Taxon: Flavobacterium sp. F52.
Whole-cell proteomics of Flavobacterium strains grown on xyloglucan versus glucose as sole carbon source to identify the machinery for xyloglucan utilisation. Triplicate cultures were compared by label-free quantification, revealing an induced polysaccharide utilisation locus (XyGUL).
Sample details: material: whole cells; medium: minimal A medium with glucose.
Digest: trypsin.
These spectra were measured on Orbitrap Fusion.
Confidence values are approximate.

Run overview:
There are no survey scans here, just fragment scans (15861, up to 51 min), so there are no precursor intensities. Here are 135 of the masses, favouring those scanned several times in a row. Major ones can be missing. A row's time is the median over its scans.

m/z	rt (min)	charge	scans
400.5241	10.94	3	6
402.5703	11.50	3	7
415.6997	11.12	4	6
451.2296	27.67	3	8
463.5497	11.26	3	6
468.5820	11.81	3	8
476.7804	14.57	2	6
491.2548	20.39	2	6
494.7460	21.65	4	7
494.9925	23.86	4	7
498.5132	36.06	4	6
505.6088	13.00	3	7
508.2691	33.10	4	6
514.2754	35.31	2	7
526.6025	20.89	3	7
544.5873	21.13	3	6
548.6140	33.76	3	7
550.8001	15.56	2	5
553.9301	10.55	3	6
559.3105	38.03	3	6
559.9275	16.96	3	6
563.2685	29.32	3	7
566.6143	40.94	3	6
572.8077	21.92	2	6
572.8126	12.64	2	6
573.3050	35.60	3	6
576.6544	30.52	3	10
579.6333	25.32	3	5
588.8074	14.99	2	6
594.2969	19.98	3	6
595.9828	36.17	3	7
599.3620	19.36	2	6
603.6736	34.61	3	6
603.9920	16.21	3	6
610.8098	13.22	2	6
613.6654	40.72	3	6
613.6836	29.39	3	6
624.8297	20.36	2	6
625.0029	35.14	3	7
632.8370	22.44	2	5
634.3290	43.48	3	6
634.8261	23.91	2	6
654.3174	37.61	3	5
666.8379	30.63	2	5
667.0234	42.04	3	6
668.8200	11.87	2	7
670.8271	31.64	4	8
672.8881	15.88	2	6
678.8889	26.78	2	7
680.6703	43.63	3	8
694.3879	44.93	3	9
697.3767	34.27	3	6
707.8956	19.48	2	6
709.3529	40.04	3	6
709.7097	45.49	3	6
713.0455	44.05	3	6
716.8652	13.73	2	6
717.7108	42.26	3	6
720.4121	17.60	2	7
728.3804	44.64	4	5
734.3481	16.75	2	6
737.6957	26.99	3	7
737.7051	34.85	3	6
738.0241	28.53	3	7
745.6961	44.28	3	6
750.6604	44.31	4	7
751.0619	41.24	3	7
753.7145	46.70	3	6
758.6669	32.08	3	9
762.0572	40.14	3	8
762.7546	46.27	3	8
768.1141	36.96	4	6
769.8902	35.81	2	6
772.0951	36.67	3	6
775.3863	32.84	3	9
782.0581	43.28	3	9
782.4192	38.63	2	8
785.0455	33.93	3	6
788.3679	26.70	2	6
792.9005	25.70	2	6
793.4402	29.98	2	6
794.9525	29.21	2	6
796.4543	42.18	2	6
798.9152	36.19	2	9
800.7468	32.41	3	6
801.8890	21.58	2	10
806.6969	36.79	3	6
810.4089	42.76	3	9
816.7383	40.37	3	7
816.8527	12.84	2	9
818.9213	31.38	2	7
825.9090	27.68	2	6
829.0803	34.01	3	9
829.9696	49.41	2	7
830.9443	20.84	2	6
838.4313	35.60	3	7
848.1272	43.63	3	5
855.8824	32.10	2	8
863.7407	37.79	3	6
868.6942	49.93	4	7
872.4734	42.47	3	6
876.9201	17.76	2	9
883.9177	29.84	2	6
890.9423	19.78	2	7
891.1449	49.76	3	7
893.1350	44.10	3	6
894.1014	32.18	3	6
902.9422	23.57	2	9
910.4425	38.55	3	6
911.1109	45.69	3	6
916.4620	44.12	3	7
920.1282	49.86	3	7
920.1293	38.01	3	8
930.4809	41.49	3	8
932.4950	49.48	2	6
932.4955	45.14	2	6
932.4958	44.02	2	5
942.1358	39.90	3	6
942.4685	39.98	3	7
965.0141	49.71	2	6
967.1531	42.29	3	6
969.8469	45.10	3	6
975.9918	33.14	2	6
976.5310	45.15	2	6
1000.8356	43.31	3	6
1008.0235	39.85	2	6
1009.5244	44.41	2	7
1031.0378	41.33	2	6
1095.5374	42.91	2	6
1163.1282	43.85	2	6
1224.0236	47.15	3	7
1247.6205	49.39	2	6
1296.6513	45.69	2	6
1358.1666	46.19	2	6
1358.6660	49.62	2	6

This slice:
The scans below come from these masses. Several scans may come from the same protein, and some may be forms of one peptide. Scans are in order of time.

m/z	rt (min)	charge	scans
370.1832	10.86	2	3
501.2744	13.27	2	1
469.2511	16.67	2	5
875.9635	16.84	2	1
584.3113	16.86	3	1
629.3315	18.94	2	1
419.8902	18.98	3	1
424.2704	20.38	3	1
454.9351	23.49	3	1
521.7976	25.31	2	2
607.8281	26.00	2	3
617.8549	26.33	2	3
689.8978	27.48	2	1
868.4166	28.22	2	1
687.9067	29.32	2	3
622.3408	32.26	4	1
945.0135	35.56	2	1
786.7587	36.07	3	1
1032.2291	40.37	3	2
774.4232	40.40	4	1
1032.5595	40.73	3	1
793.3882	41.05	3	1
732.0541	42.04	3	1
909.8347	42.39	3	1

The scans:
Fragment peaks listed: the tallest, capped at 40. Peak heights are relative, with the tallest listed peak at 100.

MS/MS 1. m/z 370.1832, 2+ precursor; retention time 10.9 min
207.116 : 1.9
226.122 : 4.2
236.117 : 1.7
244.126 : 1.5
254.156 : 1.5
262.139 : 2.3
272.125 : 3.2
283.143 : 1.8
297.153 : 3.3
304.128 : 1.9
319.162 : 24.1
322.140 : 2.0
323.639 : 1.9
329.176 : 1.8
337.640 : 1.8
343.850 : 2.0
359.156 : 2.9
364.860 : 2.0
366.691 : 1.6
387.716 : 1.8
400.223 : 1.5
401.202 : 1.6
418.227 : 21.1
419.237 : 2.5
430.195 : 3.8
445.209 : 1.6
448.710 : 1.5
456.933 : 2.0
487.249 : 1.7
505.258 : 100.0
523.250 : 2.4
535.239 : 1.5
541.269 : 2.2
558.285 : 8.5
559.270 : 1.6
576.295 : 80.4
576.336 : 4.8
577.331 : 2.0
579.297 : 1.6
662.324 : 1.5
Labelled peaks: 262.139 is y2 +DK, 319.162 is y3 +G, 418.227 is y4 +V, 505.258 is y5 +S, 576.295 is y6 +A, 322.140 is b3 +YAS, 244.126 is y2-H2O, 400.223 is y4-H2O, 401.202 is y4-NH3, 487.249 is y5-H2O, 558.285 is y6-H2O, 559.270 is y6-NH3, 304.128 is b3-H2O, 207.116 is a2, 272.125 is int(VGD), 359.156 is int(SVGD)
ID: YASVGDK (prob. 0.99)

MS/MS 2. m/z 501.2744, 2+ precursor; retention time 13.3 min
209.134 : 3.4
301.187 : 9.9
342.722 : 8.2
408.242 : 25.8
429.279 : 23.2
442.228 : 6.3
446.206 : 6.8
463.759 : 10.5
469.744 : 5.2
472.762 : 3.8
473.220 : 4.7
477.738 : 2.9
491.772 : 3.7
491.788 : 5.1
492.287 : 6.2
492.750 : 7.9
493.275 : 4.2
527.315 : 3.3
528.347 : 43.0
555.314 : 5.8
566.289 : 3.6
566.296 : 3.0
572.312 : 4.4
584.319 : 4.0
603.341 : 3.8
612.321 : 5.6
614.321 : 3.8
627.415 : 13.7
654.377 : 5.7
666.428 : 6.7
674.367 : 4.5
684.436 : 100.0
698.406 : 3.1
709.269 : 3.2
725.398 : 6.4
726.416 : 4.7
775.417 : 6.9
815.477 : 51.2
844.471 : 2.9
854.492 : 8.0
Labelled peaks: 301.187 is y3 +GPK, 429.279 is y4 +K, 528.347 is y5 +V, 627.415 is y6 +V, 684.436 is y7 +G, 342.722 is y7^2+, 815.477 is y8 +M, 408.242 is y8^2+, 472.762 is y9^2+ +E, 463.759 is y9-H2O^2+
ID: GEMGVVKGPK (prob. 0.99)

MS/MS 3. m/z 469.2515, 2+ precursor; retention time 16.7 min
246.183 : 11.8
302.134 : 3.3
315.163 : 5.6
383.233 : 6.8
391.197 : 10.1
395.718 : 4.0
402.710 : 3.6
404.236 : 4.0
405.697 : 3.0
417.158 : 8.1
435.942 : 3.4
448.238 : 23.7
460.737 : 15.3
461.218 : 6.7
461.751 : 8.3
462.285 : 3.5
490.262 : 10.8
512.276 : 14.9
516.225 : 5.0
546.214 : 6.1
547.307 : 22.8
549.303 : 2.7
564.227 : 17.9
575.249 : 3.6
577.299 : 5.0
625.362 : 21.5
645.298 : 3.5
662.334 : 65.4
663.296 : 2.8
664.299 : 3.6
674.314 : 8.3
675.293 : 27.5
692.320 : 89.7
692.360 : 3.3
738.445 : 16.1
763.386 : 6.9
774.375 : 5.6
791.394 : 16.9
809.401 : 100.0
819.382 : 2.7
Labelled peaks: 246.183 is y2 +VK, 448.238 is y4 +SD, 547.307 is y5 +V, 662.334 is y6 +D, 809.401 is y7 +F, 391.197 is b3 +KFD, 490.262 is b4 +V, 577.299 is b5 +S, 692.320 is b6 +D, 791.394 is b7 +V, 645.298 is y6-NH3, 674.314 is b6-H2O, 675.293 is b6-NH3, 774.375 is b7-NH3, 549.303 is a5, 460.737 is prec-NH3^2+, 302.134 is int(DVS), 417.158 is int(DVSD)
ID: KFDVSDVK (prob. 0.99)

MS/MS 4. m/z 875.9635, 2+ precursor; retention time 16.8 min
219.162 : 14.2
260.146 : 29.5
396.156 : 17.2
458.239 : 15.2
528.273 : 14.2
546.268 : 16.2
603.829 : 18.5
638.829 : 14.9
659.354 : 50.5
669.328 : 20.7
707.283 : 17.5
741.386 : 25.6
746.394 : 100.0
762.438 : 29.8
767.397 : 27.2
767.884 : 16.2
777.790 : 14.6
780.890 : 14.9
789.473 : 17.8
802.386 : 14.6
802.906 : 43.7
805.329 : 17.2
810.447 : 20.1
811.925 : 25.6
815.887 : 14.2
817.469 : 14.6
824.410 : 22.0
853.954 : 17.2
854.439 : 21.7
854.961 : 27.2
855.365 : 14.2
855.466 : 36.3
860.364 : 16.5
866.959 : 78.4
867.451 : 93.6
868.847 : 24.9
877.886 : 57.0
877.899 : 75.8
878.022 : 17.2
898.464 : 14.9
Labelled peaks: 741.386 is y7, 746.394 is y14^2+, 810.447 is y15^2+ +K, 260.146 is b2 +MK, 546.268 is b5 +NTA, 659.354 is b6 +L, 638.829 is b11^2+, 767.397 is b14^2+ +SLG, 802.906 is b15^2+ +A, 866.959 is prec-H2O^2+, 867.451 is prec-NH3^2+
ID: MKNTALTHIHESLGAK (prob. 0.99)

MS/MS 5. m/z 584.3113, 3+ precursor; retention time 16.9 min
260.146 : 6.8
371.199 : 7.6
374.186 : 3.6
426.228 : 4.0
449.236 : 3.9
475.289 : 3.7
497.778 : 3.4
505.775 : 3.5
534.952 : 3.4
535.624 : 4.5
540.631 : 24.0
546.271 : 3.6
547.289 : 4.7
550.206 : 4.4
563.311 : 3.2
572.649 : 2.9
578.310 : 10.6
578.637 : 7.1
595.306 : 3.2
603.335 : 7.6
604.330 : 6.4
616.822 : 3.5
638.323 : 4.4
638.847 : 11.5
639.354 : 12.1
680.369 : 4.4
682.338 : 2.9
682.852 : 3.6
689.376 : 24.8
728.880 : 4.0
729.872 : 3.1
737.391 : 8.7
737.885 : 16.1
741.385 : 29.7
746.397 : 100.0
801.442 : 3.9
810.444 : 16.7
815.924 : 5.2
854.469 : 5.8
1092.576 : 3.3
The same neutral mass as scan 4, at another charge and at about the same time. The peaks in common include that scan's b2, b5, y7, y14^2+ and y15^2+.
Labelled peaks: 475.289 is y5, 604.330 is y6 +E, 741.385 is y7 +H, 371.199 is y7^2+, 854.469 is y8 +I, 1092.576 is y10 +TH, 603.335 is y11^2+ +L, 638.847 is y12^2+ +A, 689.376 is y13^2+ +T, 746.397 is y14^2+ +N, 810.444 is y15^2+ +K, 540.631 is y15^3+, 260.146 is b2 +MK, 374.186 is b3 +N, 546.271 is b5 +TA, 449.236 is b8^2+ +LTH, 505.775 is b9^2+ +I, 682.338 is b12^2+ +HES, 680.369 is y13-H2O^2+, 737.391 is y14-H2O^2+, 737.885 is y14-NH3^2+, 801.442 is y15-H2O^2+, 729.872 is b13-H2O^2+, 578.310 is prec-H2O^3+, 578.637 is prec-NH3^3+, 639.354 is y12^2+ 13C
ID: MKNTALTHIHESLGAK (prob. 0.99)

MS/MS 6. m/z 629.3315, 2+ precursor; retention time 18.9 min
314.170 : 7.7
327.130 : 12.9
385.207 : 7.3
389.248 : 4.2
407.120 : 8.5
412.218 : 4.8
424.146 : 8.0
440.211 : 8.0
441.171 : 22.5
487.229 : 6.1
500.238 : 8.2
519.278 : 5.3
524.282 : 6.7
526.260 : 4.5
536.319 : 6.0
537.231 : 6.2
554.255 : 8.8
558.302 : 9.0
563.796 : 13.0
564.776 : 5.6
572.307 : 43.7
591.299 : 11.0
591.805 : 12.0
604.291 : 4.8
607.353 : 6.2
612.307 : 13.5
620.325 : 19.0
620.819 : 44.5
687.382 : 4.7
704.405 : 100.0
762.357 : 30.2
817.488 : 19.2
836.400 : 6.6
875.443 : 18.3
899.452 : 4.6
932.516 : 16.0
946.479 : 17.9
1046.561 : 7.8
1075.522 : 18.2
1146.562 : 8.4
Labelled peaks: 389.248 is y3 +NKK, 536.319 is y4 +F, 607.353 is y5 +A, 704.405 is y6 +P, 817.488 is y7 +L, 932.516 is y8 +D, 1046.561 is y9 +N, 572.307 is y10^2+ +P, 441.171 is b4, 554.255 is b5 +L, 687.382 is y6-NH3, 563.796 is y10-NH3^2+, 424.146 is b4-NH3, 537.231 is b5-NH3, 526.260 is a5, 620.325 is prec-H2O^2+, 620.819 is prec-NH3^2+, 327.130 is int(PND), 440.211 is int(PNDL), 558.302 is int(PAFNK)
ID: NPNDLPAFNKK (prob. 0.99)

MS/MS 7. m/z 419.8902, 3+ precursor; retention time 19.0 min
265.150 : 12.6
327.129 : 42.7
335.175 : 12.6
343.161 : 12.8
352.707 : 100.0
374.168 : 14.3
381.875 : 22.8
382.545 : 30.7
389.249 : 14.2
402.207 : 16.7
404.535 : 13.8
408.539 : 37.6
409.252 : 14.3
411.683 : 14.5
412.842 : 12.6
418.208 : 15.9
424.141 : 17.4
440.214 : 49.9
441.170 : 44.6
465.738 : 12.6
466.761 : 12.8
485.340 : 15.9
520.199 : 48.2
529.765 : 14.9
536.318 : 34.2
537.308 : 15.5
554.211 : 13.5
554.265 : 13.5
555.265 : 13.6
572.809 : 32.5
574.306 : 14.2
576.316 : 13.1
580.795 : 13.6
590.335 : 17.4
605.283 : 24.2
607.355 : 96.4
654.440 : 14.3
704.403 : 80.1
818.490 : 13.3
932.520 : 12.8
The same neutral mass as scan 6, in a different charge state and at about the same time. Shared peaks include that scan's b4, y3, y4, y5, y6 and y8.
Labelled peaks: 389.249 is y3 +NKK, 536.318 is y4 +F, 607.355 is y5 +A, 704.403 is y6 +P, 352.707 is y6^2+, 409.252 is y7^2+ +L, 932.520 is y8 +D, 466.761 is y8^2+, 381.875 is y10^3+ +PN, 441.170 is b4, 590.335 is y5-NH3, 424.141 is b4-NH3, 327.129 is int(PND), 343.161 is int(NDL), 440.214 is int(PNDL)
ID: NPNDLPAFNKK (prob. 0.99)

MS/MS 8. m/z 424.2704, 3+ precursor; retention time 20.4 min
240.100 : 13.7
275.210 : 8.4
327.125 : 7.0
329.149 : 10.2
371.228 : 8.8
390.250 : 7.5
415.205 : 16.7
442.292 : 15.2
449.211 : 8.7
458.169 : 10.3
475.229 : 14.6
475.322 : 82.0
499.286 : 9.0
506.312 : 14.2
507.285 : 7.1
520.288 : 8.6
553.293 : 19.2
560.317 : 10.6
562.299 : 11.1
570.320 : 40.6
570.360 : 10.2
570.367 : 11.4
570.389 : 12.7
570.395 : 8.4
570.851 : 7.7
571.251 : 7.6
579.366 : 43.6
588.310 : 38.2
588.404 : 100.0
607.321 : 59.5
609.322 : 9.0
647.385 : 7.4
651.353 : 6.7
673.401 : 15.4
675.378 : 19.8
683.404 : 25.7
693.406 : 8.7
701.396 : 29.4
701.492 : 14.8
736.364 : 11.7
Labelled peaks: 475.322 is y4, 588.404 is y5 +I, 701.492 is y6 +L, 570.320 is b6, 683.404 is b7 +L, 506.312 is b10^2+ +ISK, 570.395 is y5-H2O, 553.293 is b6-NH3
ID: EGGVVKLISKIK (prob. 0.40)

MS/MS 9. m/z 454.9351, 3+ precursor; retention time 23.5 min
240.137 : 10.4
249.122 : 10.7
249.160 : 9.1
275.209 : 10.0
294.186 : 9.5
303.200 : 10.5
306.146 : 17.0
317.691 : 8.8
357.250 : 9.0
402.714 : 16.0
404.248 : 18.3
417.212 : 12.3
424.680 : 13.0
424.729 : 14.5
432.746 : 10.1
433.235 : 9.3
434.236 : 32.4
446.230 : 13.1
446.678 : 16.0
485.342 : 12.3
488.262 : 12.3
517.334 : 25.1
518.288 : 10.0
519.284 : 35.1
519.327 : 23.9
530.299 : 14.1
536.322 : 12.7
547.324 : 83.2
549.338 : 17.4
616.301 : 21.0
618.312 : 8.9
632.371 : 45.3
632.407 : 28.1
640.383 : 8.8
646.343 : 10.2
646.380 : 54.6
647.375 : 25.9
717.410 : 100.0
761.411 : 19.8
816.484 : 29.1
Labelled peaks: 275.209 is y2 +KK, 404.248 is y3 +E, 632.371 is y5 +EV, 816.484 is y7 +IA, 536.322 is y10^2+ +AAI, 434.236 is b4, 547.324 is b5 +I, 417.212 is b4-NH3, 530.299 is b5-NH3, 519.327 is a5, 306.146 is int(YAA)
ID: KYAAIIAEVEKK (prob. 0.80)

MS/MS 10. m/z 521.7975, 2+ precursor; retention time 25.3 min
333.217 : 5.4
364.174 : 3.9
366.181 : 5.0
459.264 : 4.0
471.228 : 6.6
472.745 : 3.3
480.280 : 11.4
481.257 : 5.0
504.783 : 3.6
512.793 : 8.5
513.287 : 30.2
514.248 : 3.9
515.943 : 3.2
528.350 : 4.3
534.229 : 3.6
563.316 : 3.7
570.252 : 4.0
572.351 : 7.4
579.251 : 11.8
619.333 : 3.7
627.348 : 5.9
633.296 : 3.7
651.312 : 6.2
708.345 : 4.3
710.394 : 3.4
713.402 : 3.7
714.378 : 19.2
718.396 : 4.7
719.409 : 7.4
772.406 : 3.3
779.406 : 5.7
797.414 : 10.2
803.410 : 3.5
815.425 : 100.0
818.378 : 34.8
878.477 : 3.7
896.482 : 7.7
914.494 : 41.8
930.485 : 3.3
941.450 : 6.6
Labelled peaks: 480.280 is y4, 627.348 is y5 +F, 714.378 is y6 +S, 815.425 is y7 +T, 914.494 is y8 +V, 563.316 is b5, 797.414 is b7 +FS, 896.482 is b8 +V, 779.406 is b7-H2O, 878.477 is b8-H2O, 512.793 is prec-H2O^2+, 513.287 is prec-NH3^2+
ID: KVTSFFSVK (prob. 0.99)

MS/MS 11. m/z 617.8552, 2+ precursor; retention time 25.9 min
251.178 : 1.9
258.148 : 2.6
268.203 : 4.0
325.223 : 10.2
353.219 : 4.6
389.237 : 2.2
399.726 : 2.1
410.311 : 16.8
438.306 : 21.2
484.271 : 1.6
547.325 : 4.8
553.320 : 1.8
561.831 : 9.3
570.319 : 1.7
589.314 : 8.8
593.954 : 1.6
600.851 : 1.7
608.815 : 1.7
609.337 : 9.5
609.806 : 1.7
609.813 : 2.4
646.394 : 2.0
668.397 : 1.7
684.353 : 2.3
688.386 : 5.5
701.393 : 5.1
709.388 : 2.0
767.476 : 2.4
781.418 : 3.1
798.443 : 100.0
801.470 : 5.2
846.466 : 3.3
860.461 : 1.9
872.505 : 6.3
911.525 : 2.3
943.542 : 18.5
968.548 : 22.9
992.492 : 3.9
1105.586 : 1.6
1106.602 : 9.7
Labelled peaks: 688.386 is y6, 801.470 is y7 +I, 872.505 is y8 +A, 943.542 is y9 +A, 1106.602 is y10 +Y, 547.325 is b5, 609.337 is prec-NH3^2+
ID: KYAAIIAEVEK (prob. 0.99)

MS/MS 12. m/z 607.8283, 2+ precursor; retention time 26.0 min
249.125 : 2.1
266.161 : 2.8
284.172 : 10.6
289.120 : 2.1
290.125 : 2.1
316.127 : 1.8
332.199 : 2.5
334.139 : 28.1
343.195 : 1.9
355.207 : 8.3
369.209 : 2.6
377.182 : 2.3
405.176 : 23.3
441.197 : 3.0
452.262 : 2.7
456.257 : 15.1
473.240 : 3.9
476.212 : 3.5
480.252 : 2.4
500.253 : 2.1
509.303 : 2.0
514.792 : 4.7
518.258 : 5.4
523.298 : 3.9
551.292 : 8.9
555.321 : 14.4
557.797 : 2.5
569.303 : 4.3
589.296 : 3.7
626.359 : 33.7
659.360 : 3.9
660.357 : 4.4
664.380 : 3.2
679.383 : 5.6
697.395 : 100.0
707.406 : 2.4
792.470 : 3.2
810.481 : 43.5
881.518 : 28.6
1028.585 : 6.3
Labelled peaks: 284.172 is y2 +HK, 355.207 is y3 +A, 456.257 is y4 +T, 555.321 is y5 +V, 626.359 is y6 +A, 697.395 is y7 +A, 810.481 is y8 +I, 881.518 is y9 +A, 1028.585 is y10 +F, 514.792 is y10^2+, 334.139 is b3 +GEF, 405.176 is b4 +A, 518.258 is b5 +I, 589.296 is b6 +A, 266.161 is y2-H2O, 679.383 is y7-H2O, 792.470 is y8-H2O, 316.127 is b3-H2O, 500.253 is b5-H2O, 377.182 is a4, 332.199 is int(FAI), 343.195 is int(AAVT)
ID: GEFAIAAVTAHK (prob. 0.99)

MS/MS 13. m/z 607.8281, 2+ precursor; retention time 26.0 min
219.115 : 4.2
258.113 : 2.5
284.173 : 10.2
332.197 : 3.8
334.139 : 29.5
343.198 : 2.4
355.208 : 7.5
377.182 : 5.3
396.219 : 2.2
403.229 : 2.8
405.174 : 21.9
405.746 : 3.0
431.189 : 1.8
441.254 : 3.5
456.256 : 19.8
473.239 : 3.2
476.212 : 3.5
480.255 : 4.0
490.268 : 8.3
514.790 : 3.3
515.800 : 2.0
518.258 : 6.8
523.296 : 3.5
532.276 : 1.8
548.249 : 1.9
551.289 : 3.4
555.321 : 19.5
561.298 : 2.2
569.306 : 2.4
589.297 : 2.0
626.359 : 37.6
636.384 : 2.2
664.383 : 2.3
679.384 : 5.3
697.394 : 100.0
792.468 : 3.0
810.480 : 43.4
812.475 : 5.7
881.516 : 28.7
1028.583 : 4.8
Same precursor as scan 12 and at about the same time. Recurring here: scan 12's y4, y5, y6, y7, y8, y9, y10 and y10^2+.
Labelled peaks: 284.173 is y2 +HK, 355.208 is y3 +A, 456.256 is y4 +T, 555.321 is y5 +V, 626.359 is y6 +A, 697.394 is y7 +A, 810.480 is y8 +I, 405.746 is y8^2+, 881.516 is y9 +A, 1028.583 is y10 +F, 514.790 is y10^2+, 334.139 is b3 +GEF, 405.174 is b4 +A, 518.258 is b5 +I, 589.297 is b6 +A, 679.384 is y7-H2O, 792.468 is y8-H2O, 377.182 is a4, 561.298 is a6, 332.197 is int(FAI), 343.198 is int(AAVT), 403.229 is int(FAIA)
ID: GEFAIAAVTAHK (prob. 0.99)

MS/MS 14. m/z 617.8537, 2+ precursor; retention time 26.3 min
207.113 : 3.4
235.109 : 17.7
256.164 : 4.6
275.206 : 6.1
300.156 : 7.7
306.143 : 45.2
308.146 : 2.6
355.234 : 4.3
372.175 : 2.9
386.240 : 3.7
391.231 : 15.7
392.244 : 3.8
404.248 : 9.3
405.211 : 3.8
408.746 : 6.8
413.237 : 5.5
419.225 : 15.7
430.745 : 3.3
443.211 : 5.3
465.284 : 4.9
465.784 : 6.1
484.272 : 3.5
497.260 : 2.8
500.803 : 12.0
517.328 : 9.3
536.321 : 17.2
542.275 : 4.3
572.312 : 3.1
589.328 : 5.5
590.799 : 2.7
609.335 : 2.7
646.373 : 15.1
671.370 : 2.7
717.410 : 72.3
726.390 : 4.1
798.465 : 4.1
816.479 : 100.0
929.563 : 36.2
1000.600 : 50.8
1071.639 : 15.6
Labelled peaks: 275.206 is y2 +KK, 404.248 is y3 +E, 816.479 is y7, 408.746 is y7^2+, 929.563 is y8 +I, 465.284 is y8^2+, 1000.600 is y9 +A, 500.803 is y9^2+, 1071.639 is y10 +A, 536.321 is y10^2+, 235.109 is b2 +YA, 306.143 is b3 +A, 419.225 is b4 +I, 386.240 is y3-H2O, 798.465 is y7-H2O, 207.113 is a2, 391.231 is a4, 609.335 is prec-NH3^2+, 256.164 is int(AAI), 300.156 is int(AEV), 413.237 is int(IAEV)
ID: YAAIIAEVEKK (prob. 0.99)

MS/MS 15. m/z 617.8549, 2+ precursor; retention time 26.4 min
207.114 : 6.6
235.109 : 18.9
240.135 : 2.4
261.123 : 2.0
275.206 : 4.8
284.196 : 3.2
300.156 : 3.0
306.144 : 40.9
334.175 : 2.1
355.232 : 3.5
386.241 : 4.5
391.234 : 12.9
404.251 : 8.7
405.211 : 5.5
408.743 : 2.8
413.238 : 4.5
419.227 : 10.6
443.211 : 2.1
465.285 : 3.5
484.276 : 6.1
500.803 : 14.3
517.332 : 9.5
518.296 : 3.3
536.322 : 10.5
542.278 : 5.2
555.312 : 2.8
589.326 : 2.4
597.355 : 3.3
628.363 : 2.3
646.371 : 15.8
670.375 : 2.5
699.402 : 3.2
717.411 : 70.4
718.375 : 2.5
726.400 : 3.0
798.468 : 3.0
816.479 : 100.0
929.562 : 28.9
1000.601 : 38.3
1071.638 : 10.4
The same precursor as scan 14 and at about the same time. The peaks in common include that scan's y7, y7^2+, y8, y8^2+, y9, y9^2+, y10 and y10^2+.
Labelled peaks: 275.206 is y2 +KK, 404.251 is y3 +E, 816.479 is y7, 408.743 is y7^2+, 929.562 is y8 +I, 465.285 is y8^2+, 1000.601 is y9 +A, 500.803 is y9^2+, 1071.638 is y10 +A, 536.322 is y10^2+, 235.109 is b2 +YA, 306.144 is b3 +A, 419.227 is b4 +I, 386.241 is y3-H2O, 798.468 is y7-H2O, 207.114 is a2, 391.234 is a4, 300.156 is int(AEV), 413.238 is int(IAEV)
ID: YAAIIAEVEKK (prob. 0.99)

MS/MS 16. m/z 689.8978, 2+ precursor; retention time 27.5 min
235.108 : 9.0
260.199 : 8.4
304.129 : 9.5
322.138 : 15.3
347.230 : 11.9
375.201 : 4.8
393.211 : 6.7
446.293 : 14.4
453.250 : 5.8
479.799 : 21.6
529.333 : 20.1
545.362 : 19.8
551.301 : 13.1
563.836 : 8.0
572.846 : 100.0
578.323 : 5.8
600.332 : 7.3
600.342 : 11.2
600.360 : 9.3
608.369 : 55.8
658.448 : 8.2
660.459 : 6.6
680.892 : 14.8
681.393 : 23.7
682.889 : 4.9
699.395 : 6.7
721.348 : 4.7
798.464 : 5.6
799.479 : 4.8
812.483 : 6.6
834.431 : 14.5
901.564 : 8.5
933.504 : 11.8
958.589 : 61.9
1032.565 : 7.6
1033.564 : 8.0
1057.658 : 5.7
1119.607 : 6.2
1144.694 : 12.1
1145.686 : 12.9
Compared with scan 1, the neutral mass is about 639.43 Da heavier. Recurring here: that scan's b3. Moved by the same mass: scan 1's y2 to 901.564 (y8 here), y3 to 958.589 (y9 here), y4 to 1057.658 (y10 here), y5 to 1144.694 (y11 here).
Labelled peaks: 260.199 is y2 +IK, 347.230 is y3 +S, 446.293 is y4 +V, 545.362 is y5 +V, 658.448 is y6 +I, 901.564 is y8 +DK, 958.589 is y9 +G, 479.799 is y9^2+, 1057.658 is y10 +V, 529.333 is y10^2+, 1144.694 is y11 +S, 572.846 is y11^2+, 608.369 is y12^2+ +A, 235.108 is b2 +YA, 322.138 is b3 +S, 721.348 is b7, 834.431 is b8 +I, 933.504 is b9 +V, 1032.565 is b10 +V, 1119.607 is b11 +S, 563.836 is y11-H2O^2+, 304.129 is b3-H2O, 551.301 is b11-H2O^2+, 680.892 is prec-H2O^2+, 681.393 is prec-NH3^2+, 1033.564 is b10 13C
ID: YASVGDKIVVSIK (prob. 0.99)

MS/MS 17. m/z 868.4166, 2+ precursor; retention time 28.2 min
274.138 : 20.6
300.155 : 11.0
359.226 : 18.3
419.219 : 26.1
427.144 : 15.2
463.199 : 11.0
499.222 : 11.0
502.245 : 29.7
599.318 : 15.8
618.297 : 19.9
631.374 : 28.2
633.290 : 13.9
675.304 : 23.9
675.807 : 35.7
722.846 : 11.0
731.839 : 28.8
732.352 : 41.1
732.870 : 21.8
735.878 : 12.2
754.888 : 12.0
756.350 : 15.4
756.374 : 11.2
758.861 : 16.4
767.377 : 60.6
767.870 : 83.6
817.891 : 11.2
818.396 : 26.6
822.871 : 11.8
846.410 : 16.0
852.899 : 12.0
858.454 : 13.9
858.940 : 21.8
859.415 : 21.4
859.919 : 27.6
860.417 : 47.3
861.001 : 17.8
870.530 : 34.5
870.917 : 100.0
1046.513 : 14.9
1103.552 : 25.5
Labelled peaks: 419.219 is y4, 631.374 is y6 +LV, 1046.513 is y9 +DHY, 1103.552 is y10 +G, 675.304 is y12^2+ +DM, 731.839 is y13^2+ +I, 767.377 is y14^2+ +A, 817.891 is y15^2+ +T, 274.138 is b3 +TTA, 502.245 is b5 +ID, 633.290 is b6 +M, 722.846 is y13-H2O^2+, 758.861 is y14-NH3^2+, 859.415 is prec-H2O^2+, 859.919 is prec-NH3^2+, 300.155 is int(AID), 675.807 is y12^2+ 13C, 860.417 is prec-NH3^2+ 13C
ID: TTAIDMGDHYLVNGTK (prob. 0.99)

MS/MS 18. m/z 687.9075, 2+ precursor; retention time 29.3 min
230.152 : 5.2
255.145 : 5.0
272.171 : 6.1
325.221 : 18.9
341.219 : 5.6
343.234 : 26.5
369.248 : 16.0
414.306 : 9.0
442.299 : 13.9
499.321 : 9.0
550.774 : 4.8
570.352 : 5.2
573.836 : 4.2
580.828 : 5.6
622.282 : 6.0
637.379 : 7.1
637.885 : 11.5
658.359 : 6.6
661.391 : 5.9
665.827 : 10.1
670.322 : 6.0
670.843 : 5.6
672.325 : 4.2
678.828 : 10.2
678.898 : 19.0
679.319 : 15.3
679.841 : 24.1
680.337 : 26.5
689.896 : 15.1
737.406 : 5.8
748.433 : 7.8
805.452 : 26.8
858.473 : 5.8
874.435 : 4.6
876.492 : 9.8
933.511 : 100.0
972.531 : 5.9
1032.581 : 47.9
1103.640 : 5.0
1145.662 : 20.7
Labelled peaks: 272.171 is y2 +PR, 661.391 is y5 +YLL, 748.433 is y6 +S, 805.452 is y7 +G, 876.492 is y8 +A, 933.511 is y9 +G, 1032.581 is y10 +V, 1145.662 is y11 +L, 637.379 is y12^2+ +K, 230.152 is b2 +TK, 343.234 is b3 +L, 442.299 is b4 +V, 499.321 is b5 +G, 570.352 is b6 +A, 1103.640 is b11, 255.145 is y2-NH3, 858.473 is y8-H2O, 325.221 is b3-H2O, 972.531 is b10-H2O, 414.306 is a4, 678.898 is prec-H2O^2+, 341.219 is int(LVGA)
ID: TKLVGAGSYLLPR (prob. 0.99)

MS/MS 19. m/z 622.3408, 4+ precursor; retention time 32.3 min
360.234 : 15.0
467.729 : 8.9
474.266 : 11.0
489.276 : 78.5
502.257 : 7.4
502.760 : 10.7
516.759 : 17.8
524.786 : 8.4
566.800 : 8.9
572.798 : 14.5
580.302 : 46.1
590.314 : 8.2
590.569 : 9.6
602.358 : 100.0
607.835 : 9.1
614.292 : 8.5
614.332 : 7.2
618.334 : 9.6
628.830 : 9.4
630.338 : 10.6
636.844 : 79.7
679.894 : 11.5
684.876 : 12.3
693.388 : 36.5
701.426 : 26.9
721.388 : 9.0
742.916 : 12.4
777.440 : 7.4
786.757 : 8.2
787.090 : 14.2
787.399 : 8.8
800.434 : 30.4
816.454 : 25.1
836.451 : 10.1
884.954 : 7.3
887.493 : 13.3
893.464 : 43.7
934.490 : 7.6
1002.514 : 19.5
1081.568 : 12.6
Labelled peaks: 360.234 is y3 +GRK, 489.276 is y4 +E, 602.358 is y5 +L, 701.426 is y6 +V, 816.454 is y7 +D, 887.493 is y8 +A, 1002.514 is y9 +D, 607.835 is y11^2+ +LV, 1081.568 is y20^2+, 721.388 is y20^3+, 786.757 is y22^3+ +PV, 590.314 is y22^4+, 934.490 is b9, 580.302 is b11^2+ +PQ, 636.844 is b12^2+ +I, 693.388 is b13^2+ +L, 742.916 is b14^2+ +V, 800.434 is b15^2+ +D, 893.464 is b17^2+ +AD, 684.876 is b13-NH3^2+, 884.954 is b17-NH3^2+, 590.569 is y22^4+ 13C, 787.090 is y22^3+ 13C
ID: KPVAAIC(cam)HGPQILVDADVLEGRK (prob. 0.99)

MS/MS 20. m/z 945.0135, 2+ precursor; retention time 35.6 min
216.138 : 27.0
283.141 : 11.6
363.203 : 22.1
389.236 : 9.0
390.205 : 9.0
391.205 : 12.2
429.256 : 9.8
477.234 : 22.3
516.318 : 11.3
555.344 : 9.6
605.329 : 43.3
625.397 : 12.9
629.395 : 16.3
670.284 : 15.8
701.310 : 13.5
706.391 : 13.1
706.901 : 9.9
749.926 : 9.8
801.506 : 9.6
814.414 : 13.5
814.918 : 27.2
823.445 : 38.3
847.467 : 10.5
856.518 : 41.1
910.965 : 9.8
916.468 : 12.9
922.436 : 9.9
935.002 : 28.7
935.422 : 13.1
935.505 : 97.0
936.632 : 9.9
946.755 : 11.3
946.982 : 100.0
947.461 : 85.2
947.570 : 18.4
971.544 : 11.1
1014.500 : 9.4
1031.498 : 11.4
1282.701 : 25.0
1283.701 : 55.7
Labelled peaks: -
ID: unknown
Some peaks fit a peptide that may have been co-isolated: EIFSKPDVDGGLIGGAALK/2 at m/z 944.01, with 390.205 is b3, 477.234 is b4, 516.318 is y6, 605.329 is b5, 629.395 is y7, 1031.498 is b9, 1282.701 is y14

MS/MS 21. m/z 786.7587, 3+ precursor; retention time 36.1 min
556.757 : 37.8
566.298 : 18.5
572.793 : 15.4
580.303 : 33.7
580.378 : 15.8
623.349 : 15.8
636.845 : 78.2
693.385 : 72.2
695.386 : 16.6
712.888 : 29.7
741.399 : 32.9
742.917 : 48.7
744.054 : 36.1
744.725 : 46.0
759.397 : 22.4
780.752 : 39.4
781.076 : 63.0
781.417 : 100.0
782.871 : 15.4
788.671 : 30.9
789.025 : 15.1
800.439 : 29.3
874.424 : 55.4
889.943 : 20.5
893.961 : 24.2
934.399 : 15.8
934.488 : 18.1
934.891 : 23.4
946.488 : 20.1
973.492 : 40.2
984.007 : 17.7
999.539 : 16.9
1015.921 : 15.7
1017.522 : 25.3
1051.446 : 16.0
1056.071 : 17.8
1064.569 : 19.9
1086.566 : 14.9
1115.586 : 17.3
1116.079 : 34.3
Relative to scan 19, the neutral mass is about 128.08 Da lighter. Recurring here: that scan's b9, b11^2+, b12^2+, b13^2+, b14^2+ and b15^2+. Moved by the same mass, divided by the ion's charge: that scan's y8 to 759.397 (y7 here), y9 to 874.424 (y8 here), y20^2+ to 1017.522 (y19^2+ here), y22^3+ to 744.054 (y21^3+ here).
Labelled peaks: 759.397 is y7, 874.424 is y8 +D, 973.492 is y9 +V, 1086.566 is y10 +L, 712.888 is y13^2+ +PQI, 741.399 is y14^2+ +G, 889.943 is y16^2+ +C(cam)H, 946.488 is y17^2+ +I, 1017.522 is y19^2+ +AA, 1115.586 is y21^2+ +PV, 744.054 is y21^3+, 580.378 is b6, 934.488 is b9 +C(cam)HG, 580.303 is b11^2+ +PQ, 636.845 is b12^2+ +I, 693.385 is b13^2+ +L, 742.917 is b14^2+ +V, 800.439 is b15^2+ +D, 999.539 is b19^2+, 780.752 is prec-H2O^3+, 781.076 is prec-NH3^3+, 781.417 is prec-NH3^3+ 13C, 1116.079 is y21^2+ 13C
ID: KPVAAIC(cam)HGPQILVDADVLEGR (prob. 0.99)

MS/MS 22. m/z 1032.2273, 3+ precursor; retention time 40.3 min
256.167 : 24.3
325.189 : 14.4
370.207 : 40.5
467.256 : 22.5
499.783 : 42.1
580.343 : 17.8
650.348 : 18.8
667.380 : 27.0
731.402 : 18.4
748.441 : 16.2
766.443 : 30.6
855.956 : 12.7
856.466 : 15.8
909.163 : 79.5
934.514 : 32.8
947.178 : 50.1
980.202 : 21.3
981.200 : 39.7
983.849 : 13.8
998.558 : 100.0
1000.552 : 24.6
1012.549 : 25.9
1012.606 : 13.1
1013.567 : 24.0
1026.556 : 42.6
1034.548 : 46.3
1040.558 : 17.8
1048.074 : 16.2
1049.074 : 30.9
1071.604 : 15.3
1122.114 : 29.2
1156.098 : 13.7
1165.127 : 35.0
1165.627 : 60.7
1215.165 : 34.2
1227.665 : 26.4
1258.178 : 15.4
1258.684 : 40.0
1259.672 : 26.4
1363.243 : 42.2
Labelled peaks: 731.402 is y8, 998.558 is y11 +PGL, 499.783 is y11^2+, 1012.549 is y22^2+, 1048.074 is y23^2+ +A, 1165.127 is y25^2+ +SF, 1258.178 is y27^2+ +SV, 1363.243 is y29^2+ +PI, 947.178 is y30^3+ +N, 980.202 is y31^3+ +V, 256.167 is b3 +GVV, 370.207 is b4 +N, 467.256 is b5 +P, 580.343 is b6 +I, 667.380 is b7 +S, 766.443 is b8 +V, 1000.552 is b10 +SF, 1227.665 is b13 +AGV, 934.514 is b19^2+, 1049.074 is b22^2+ +ASA, 650.348 is b7-NH3, 748.441 is b8-H2O, 1040.558 is b22-NH3^2+, 1026.556 is prec-NH3^3+, 1165.627 is y25^2+ 13C, 1258.684 is y27^2+ 13C
ID: GVVNPISVSFAGVDANKIVASAPGLSSAGKPGK (prob. 0.90)

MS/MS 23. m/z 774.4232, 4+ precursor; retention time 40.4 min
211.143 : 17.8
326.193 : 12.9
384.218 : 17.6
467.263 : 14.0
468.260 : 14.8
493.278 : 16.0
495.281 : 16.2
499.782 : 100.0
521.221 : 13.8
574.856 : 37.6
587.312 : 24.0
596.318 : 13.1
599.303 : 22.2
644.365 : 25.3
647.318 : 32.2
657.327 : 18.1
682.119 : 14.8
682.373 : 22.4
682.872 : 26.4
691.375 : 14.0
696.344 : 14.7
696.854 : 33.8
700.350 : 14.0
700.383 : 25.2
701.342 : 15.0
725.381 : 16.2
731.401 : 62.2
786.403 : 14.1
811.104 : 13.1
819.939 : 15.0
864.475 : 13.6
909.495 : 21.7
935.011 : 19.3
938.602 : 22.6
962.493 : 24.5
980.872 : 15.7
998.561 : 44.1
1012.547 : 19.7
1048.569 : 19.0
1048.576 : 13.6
Same neutral mass as scan 22, at another charge and at about the same time. Shared peaks include that scan's b5, y8, y11, y11^2+ and y22^2+.
Labelled peaks: 644.365 is y7, 731.401 is y8 +S, 998.561 is y11 +PGL, 499.782 is y11^2+, 1012.547 is y22^2+, 467.263 is b5, 819.939 is b17-NH3^2+
ID: GVVNPISVSFAGVDANKIVASAPGLSSAGKPGK (prob. 0.60)

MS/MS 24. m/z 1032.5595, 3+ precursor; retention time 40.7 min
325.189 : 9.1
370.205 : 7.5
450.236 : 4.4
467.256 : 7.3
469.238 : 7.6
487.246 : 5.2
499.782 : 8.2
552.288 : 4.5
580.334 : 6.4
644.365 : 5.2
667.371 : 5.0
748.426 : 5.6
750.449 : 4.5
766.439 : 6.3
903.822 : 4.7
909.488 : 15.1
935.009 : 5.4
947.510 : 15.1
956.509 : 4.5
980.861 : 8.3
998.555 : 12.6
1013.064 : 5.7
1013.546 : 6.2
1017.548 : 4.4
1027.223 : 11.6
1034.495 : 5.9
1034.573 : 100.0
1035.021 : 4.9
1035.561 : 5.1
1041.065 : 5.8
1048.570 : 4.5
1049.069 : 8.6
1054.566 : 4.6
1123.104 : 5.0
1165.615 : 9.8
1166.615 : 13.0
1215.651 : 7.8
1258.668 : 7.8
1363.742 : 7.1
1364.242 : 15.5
Compared with scan 22, this peptide measures about 1.00 Da heavier. Recurring here: that scan's b4, b5, b6, b7, b8, y11 and y11^2+. Moved by the same mass, divided by the ion's charge: scan 22's b19^2+ to 935.009, y22^2+ to 1013.064, y23^2+ to 1048.570, y25^2+ to 1165.615, y27^2+ to 1258.668.
Labelled peaks: 644.365 is y7, 998.555 is y11, 499.782 is y11^2+, 1013.064 is y22^2+, 1048.570 is y23^2+ +A, 1165.615 is y25^2+ +SF, 1258.668 is y27^2+ +SV, 1363.742 is y29^2+ +PI, 1013.546 is y32^3+ +VVN, 370.205 is b4, 467.256 is b5 +P, 580.334 is b6 +I, 667.371 is b7 +S, 766.439 is b8 +V, 935.009 is b19^2+, 450.236 is b5-NH3, 748.426 is b8-H2O, 1054.566 is b11-NH3, 1041.065 is b22-NH3^2+, 1049.069 is y23^2+ 13C, 1364.242 is y29^2+ 13C
ID: GVVNPISVSFAGVDAN(deam)KIVASAPGLSSAGKPGK (prob. 0.70)

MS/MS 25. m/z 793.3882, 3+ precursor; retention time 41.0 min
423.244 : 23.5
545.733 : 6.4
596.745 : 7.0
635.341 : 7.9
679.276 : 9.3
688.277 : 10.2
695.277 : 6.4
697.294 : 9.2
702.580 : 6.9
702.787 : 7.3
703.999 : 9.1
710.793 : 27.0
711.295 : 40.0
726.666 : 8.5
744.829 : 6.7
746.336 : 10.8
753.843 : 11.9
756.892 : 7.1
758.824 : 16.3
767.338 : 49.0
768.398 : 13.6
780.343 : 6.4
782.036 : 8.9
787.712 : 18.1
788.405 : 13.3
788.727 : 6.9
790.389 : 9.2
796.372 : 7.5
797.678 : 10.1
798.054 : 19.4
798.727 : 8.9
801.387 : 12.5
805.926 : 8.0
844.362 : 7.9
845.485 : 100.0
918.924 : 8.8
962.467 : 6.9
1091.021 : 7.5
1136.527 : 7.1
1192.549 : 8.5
Labelled peaks: 635.341 is y5, 845.485 is y7 +PL, 423.244 is y7^2+, 844.362 is b7, 596.745 is b10^2+ +FSN, 710.793 is b12^2+ +NN, 767.338 is b13^2+ +I, 758.824 is b13-NH3^2+, 787.712 is prec-NH3^3+, 711.295 is b12^2+ 13C
ID: DTSHFQQFSNNNIPLVFVDR (prob. 0.90)

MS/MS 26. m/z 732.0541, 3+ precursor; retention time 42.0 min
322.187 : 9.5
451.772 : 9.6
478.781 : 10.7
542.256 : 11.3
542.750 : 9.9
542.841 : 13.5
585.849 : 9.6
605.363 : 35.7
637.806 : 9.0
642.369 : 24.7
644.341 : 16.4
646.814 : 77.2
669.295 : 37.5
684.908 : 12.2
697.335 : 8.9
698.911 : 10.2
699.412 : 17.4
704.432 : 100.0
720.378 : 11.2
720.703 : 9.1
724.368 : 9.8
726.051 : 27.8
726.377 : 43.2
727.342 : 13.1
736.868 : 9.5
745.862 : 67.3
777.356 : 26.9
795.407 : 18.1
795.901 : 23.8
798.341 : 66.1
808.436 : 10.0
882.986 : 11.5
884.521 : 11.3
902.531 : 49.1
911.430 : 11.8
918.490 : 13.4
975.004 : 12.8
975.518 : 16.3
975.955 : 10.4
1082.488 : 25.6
Labelled peaks: 322.187 is y2 +FR, 669.295 is y5 +DMT, 798.341 is y6 +E, 911.430 is y7 +L, 1082.488 is y9 +GN, 646.814 is y11^2+ +PI, 697.335 is y12^2+ +T, 745.862 is y13^2+ +P, 795.407 is y14^2+ +V, 605.363 is b5, 704.432 is b6 +V, 902.531 is b8 +PT, 451.772 is b8^2+, 642.369 is b12^2+, 698.911 is b13^2+ +L, 637.806 is y11-H2O^2+, 736.868 is y13-H2O^2+, 884.521 is b8-H2O, 726.051 is prec-H2O^3+, 726.377 is prec-NH3^3+
ID: SKLYIVPTPIGNLEDMTFR (prob. 0.99)

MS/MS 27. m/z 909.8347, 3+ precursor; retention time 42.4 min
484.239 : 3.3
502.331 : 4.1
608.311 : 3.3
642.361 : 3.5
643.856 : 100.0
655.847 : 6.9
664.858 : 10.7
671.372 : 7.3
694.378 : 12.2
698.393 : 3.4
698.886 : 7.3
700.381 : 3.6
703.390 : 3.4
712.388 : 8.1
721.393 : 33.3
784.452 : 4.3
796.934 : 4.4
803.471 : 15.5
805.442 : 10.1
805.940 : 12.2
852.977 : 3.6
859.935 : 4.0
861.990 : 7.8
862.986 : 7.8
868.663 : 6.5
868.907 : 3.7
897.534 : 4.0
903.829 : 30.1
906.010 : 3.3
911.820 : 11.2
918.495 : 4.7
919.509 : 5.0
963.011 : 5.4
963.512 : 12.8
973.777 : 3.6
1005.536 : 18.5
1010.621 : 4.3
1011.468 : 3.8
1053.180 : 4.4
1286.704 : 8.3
Labelled peaks: 502.331 is y4, 803.471 is y7 +PGF, 918.495 is y8 +D, 1005.536 is y9 +S, 1286.704 is y12 +PAI, 643.856 is y12^2+, 694.378 is y13^2+ +T, 784.452 is b8, 897.534 is b9 +L, 1010.621 is b10 +I, 642.361 is b13^2+ +SDA, 721.393 is b15^2+ +GT, 805.442 is b17^2+ +PA, 861.990 is b18^2+ +I, 963.011 is b20^2+ +SD, 963.512 is y19-H2O^2+, 712.388 is b15-H2O^2+, 796.934 is b17-NH3^2+, 852.977 is b18-H2O^2+, 903.829 is prec-H2O^3+, 484.239 is int(PAISD), 805.940 is b17^2+ 13C
ID: LKAGETIALISDAGTPAISDPGFLLTR (prob. 0.90)

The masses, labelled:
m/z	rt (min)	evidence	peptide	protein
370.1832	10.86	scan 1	YASVGDK	rplN
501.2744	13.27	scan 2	GEMGVVKGPK	Protein involved in gliding motility GldM (A0AAC9CZD7)
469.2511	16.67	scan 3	KFDVSDVK	Protein involved in gliding motility GldM (A0AAC9CZD7)
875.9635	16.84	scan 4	MKNTALTHIHESLGAK	-
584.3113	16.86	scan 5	MKNTALTHIHESLGAK	-
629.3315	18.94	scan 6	NPNDLPAFNKK	Protease I (A0ABY0M4M3)
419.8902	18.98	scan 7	NPNDLPAFNKK	Protease I (A0ABY0M4M3)
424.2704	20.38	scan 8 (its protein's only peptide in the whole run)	EGGVVKLISKIK (only a guess)	Sensor histidine kinase (A0AA94JP96), if the peptide is right (rests on one peptide)
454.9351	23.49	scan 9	KYAAIIAEVEKK (uncertain)	Protein involved in gliding motility GldM (A0AAC9CZD7), if the peptide is right
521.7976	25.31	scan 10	KVTSFFSVK	Protease I (A0ABY0M4M3)
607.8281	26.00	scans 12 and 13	GEFAIAAVTAHK	Protein involved in gliding motility GldM (A0AAC9CZD7)
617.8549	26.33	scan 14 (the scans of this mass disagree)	YAAIIAEVEKK	Protein involved in gliding motility GldM (A0AAC9CZD7)
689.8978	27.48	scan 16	YASVGDKIVVSIK	rplN
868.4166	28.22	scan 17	TTAIDMGDHYLVNGTK	Acyl-CoA dehydrogenase (A0ABY0LZF6)
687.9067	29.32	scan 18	TKLVGAGSYLLPR	Protein involved in gliding motility GldM (A0AAC9CZD7)
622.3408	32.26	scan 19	KPVAAIC(cam)HGPQILVDADVLEGRK	Protease I (A0ABY0M4M3)
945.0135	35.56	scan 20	no label	-
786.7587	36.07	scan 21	KPVAAIC(cam)HGPQILVDADVLEGR	Protease I (A0ABY0M4M3)
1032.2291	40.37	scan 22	GVVNPISVSFAGVDANKIVASAPGLSSAGKPGK	Protein involved in gliding motility GldM (A0AAC9CZD7)
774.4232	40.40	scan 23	GVVNPISVSFAGVDANKIVASAPGLSSAGKPGK (uncertain)	Protein involved in gliding motility GldM (A0AAC9CZD7), if the peptide is right
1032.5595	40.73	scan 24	GVVNPISVSFAGVDAN(deam)KIVASAPGLSSAGKPGK (uncertain)	Protein involved in gliding motility GldM (A0AAC9CZD7), if the peptide is right
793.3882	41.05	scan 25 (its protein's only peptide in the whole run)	DTSHFQQFSNNNIPLVFVDR	HTH-type transcriptional repressor CytR (A0AAC9D235) (rests on one peptide)
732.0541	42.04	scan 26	SKLYIVPTPIGNLEDMTFR	rsmI
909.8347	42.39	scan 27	LKAGETIALISDAGTPAISDPGFLLTR	rsmI

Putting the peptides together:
- Scans 1 and 16: 2 peptides of Large ribosomal subunit protein uL14 (rplN, A0A1G5J7D3, Flavobacterium anhuiense). These scans cover residues 32-44 of its 122 residues.
- Scans 2, 3, 11, 12, 13, 14, 15, 18 and 22: 7 peptides of Protein involved in gliding motility GldM (BB050_00767, A0AAC9CZD7, Flavobacterium anhuiense). These scans cover residues 70-81, 160-178, 339-371, 416-425 and 492-504 of its 513 residues. Scans 9, 23 and 24 may belong here too.
- Scans 6, 7, 10, 19 and 21: 4 peptides of Protease I (SAMN02927916_0006, A0ABY0M4M3, Flavobacterium anhuiense). These scans cover residues 101-131 and 157-167 of its 182 residues.
- Scans 26 and 27: 2 peptides of Ribosomal RNA small subunit methyltransferase I (rsmI, A0A444W0B2, Flavobacterium anhuiense). These scans cover residues 2-20 and 71-97 of its 239 residues.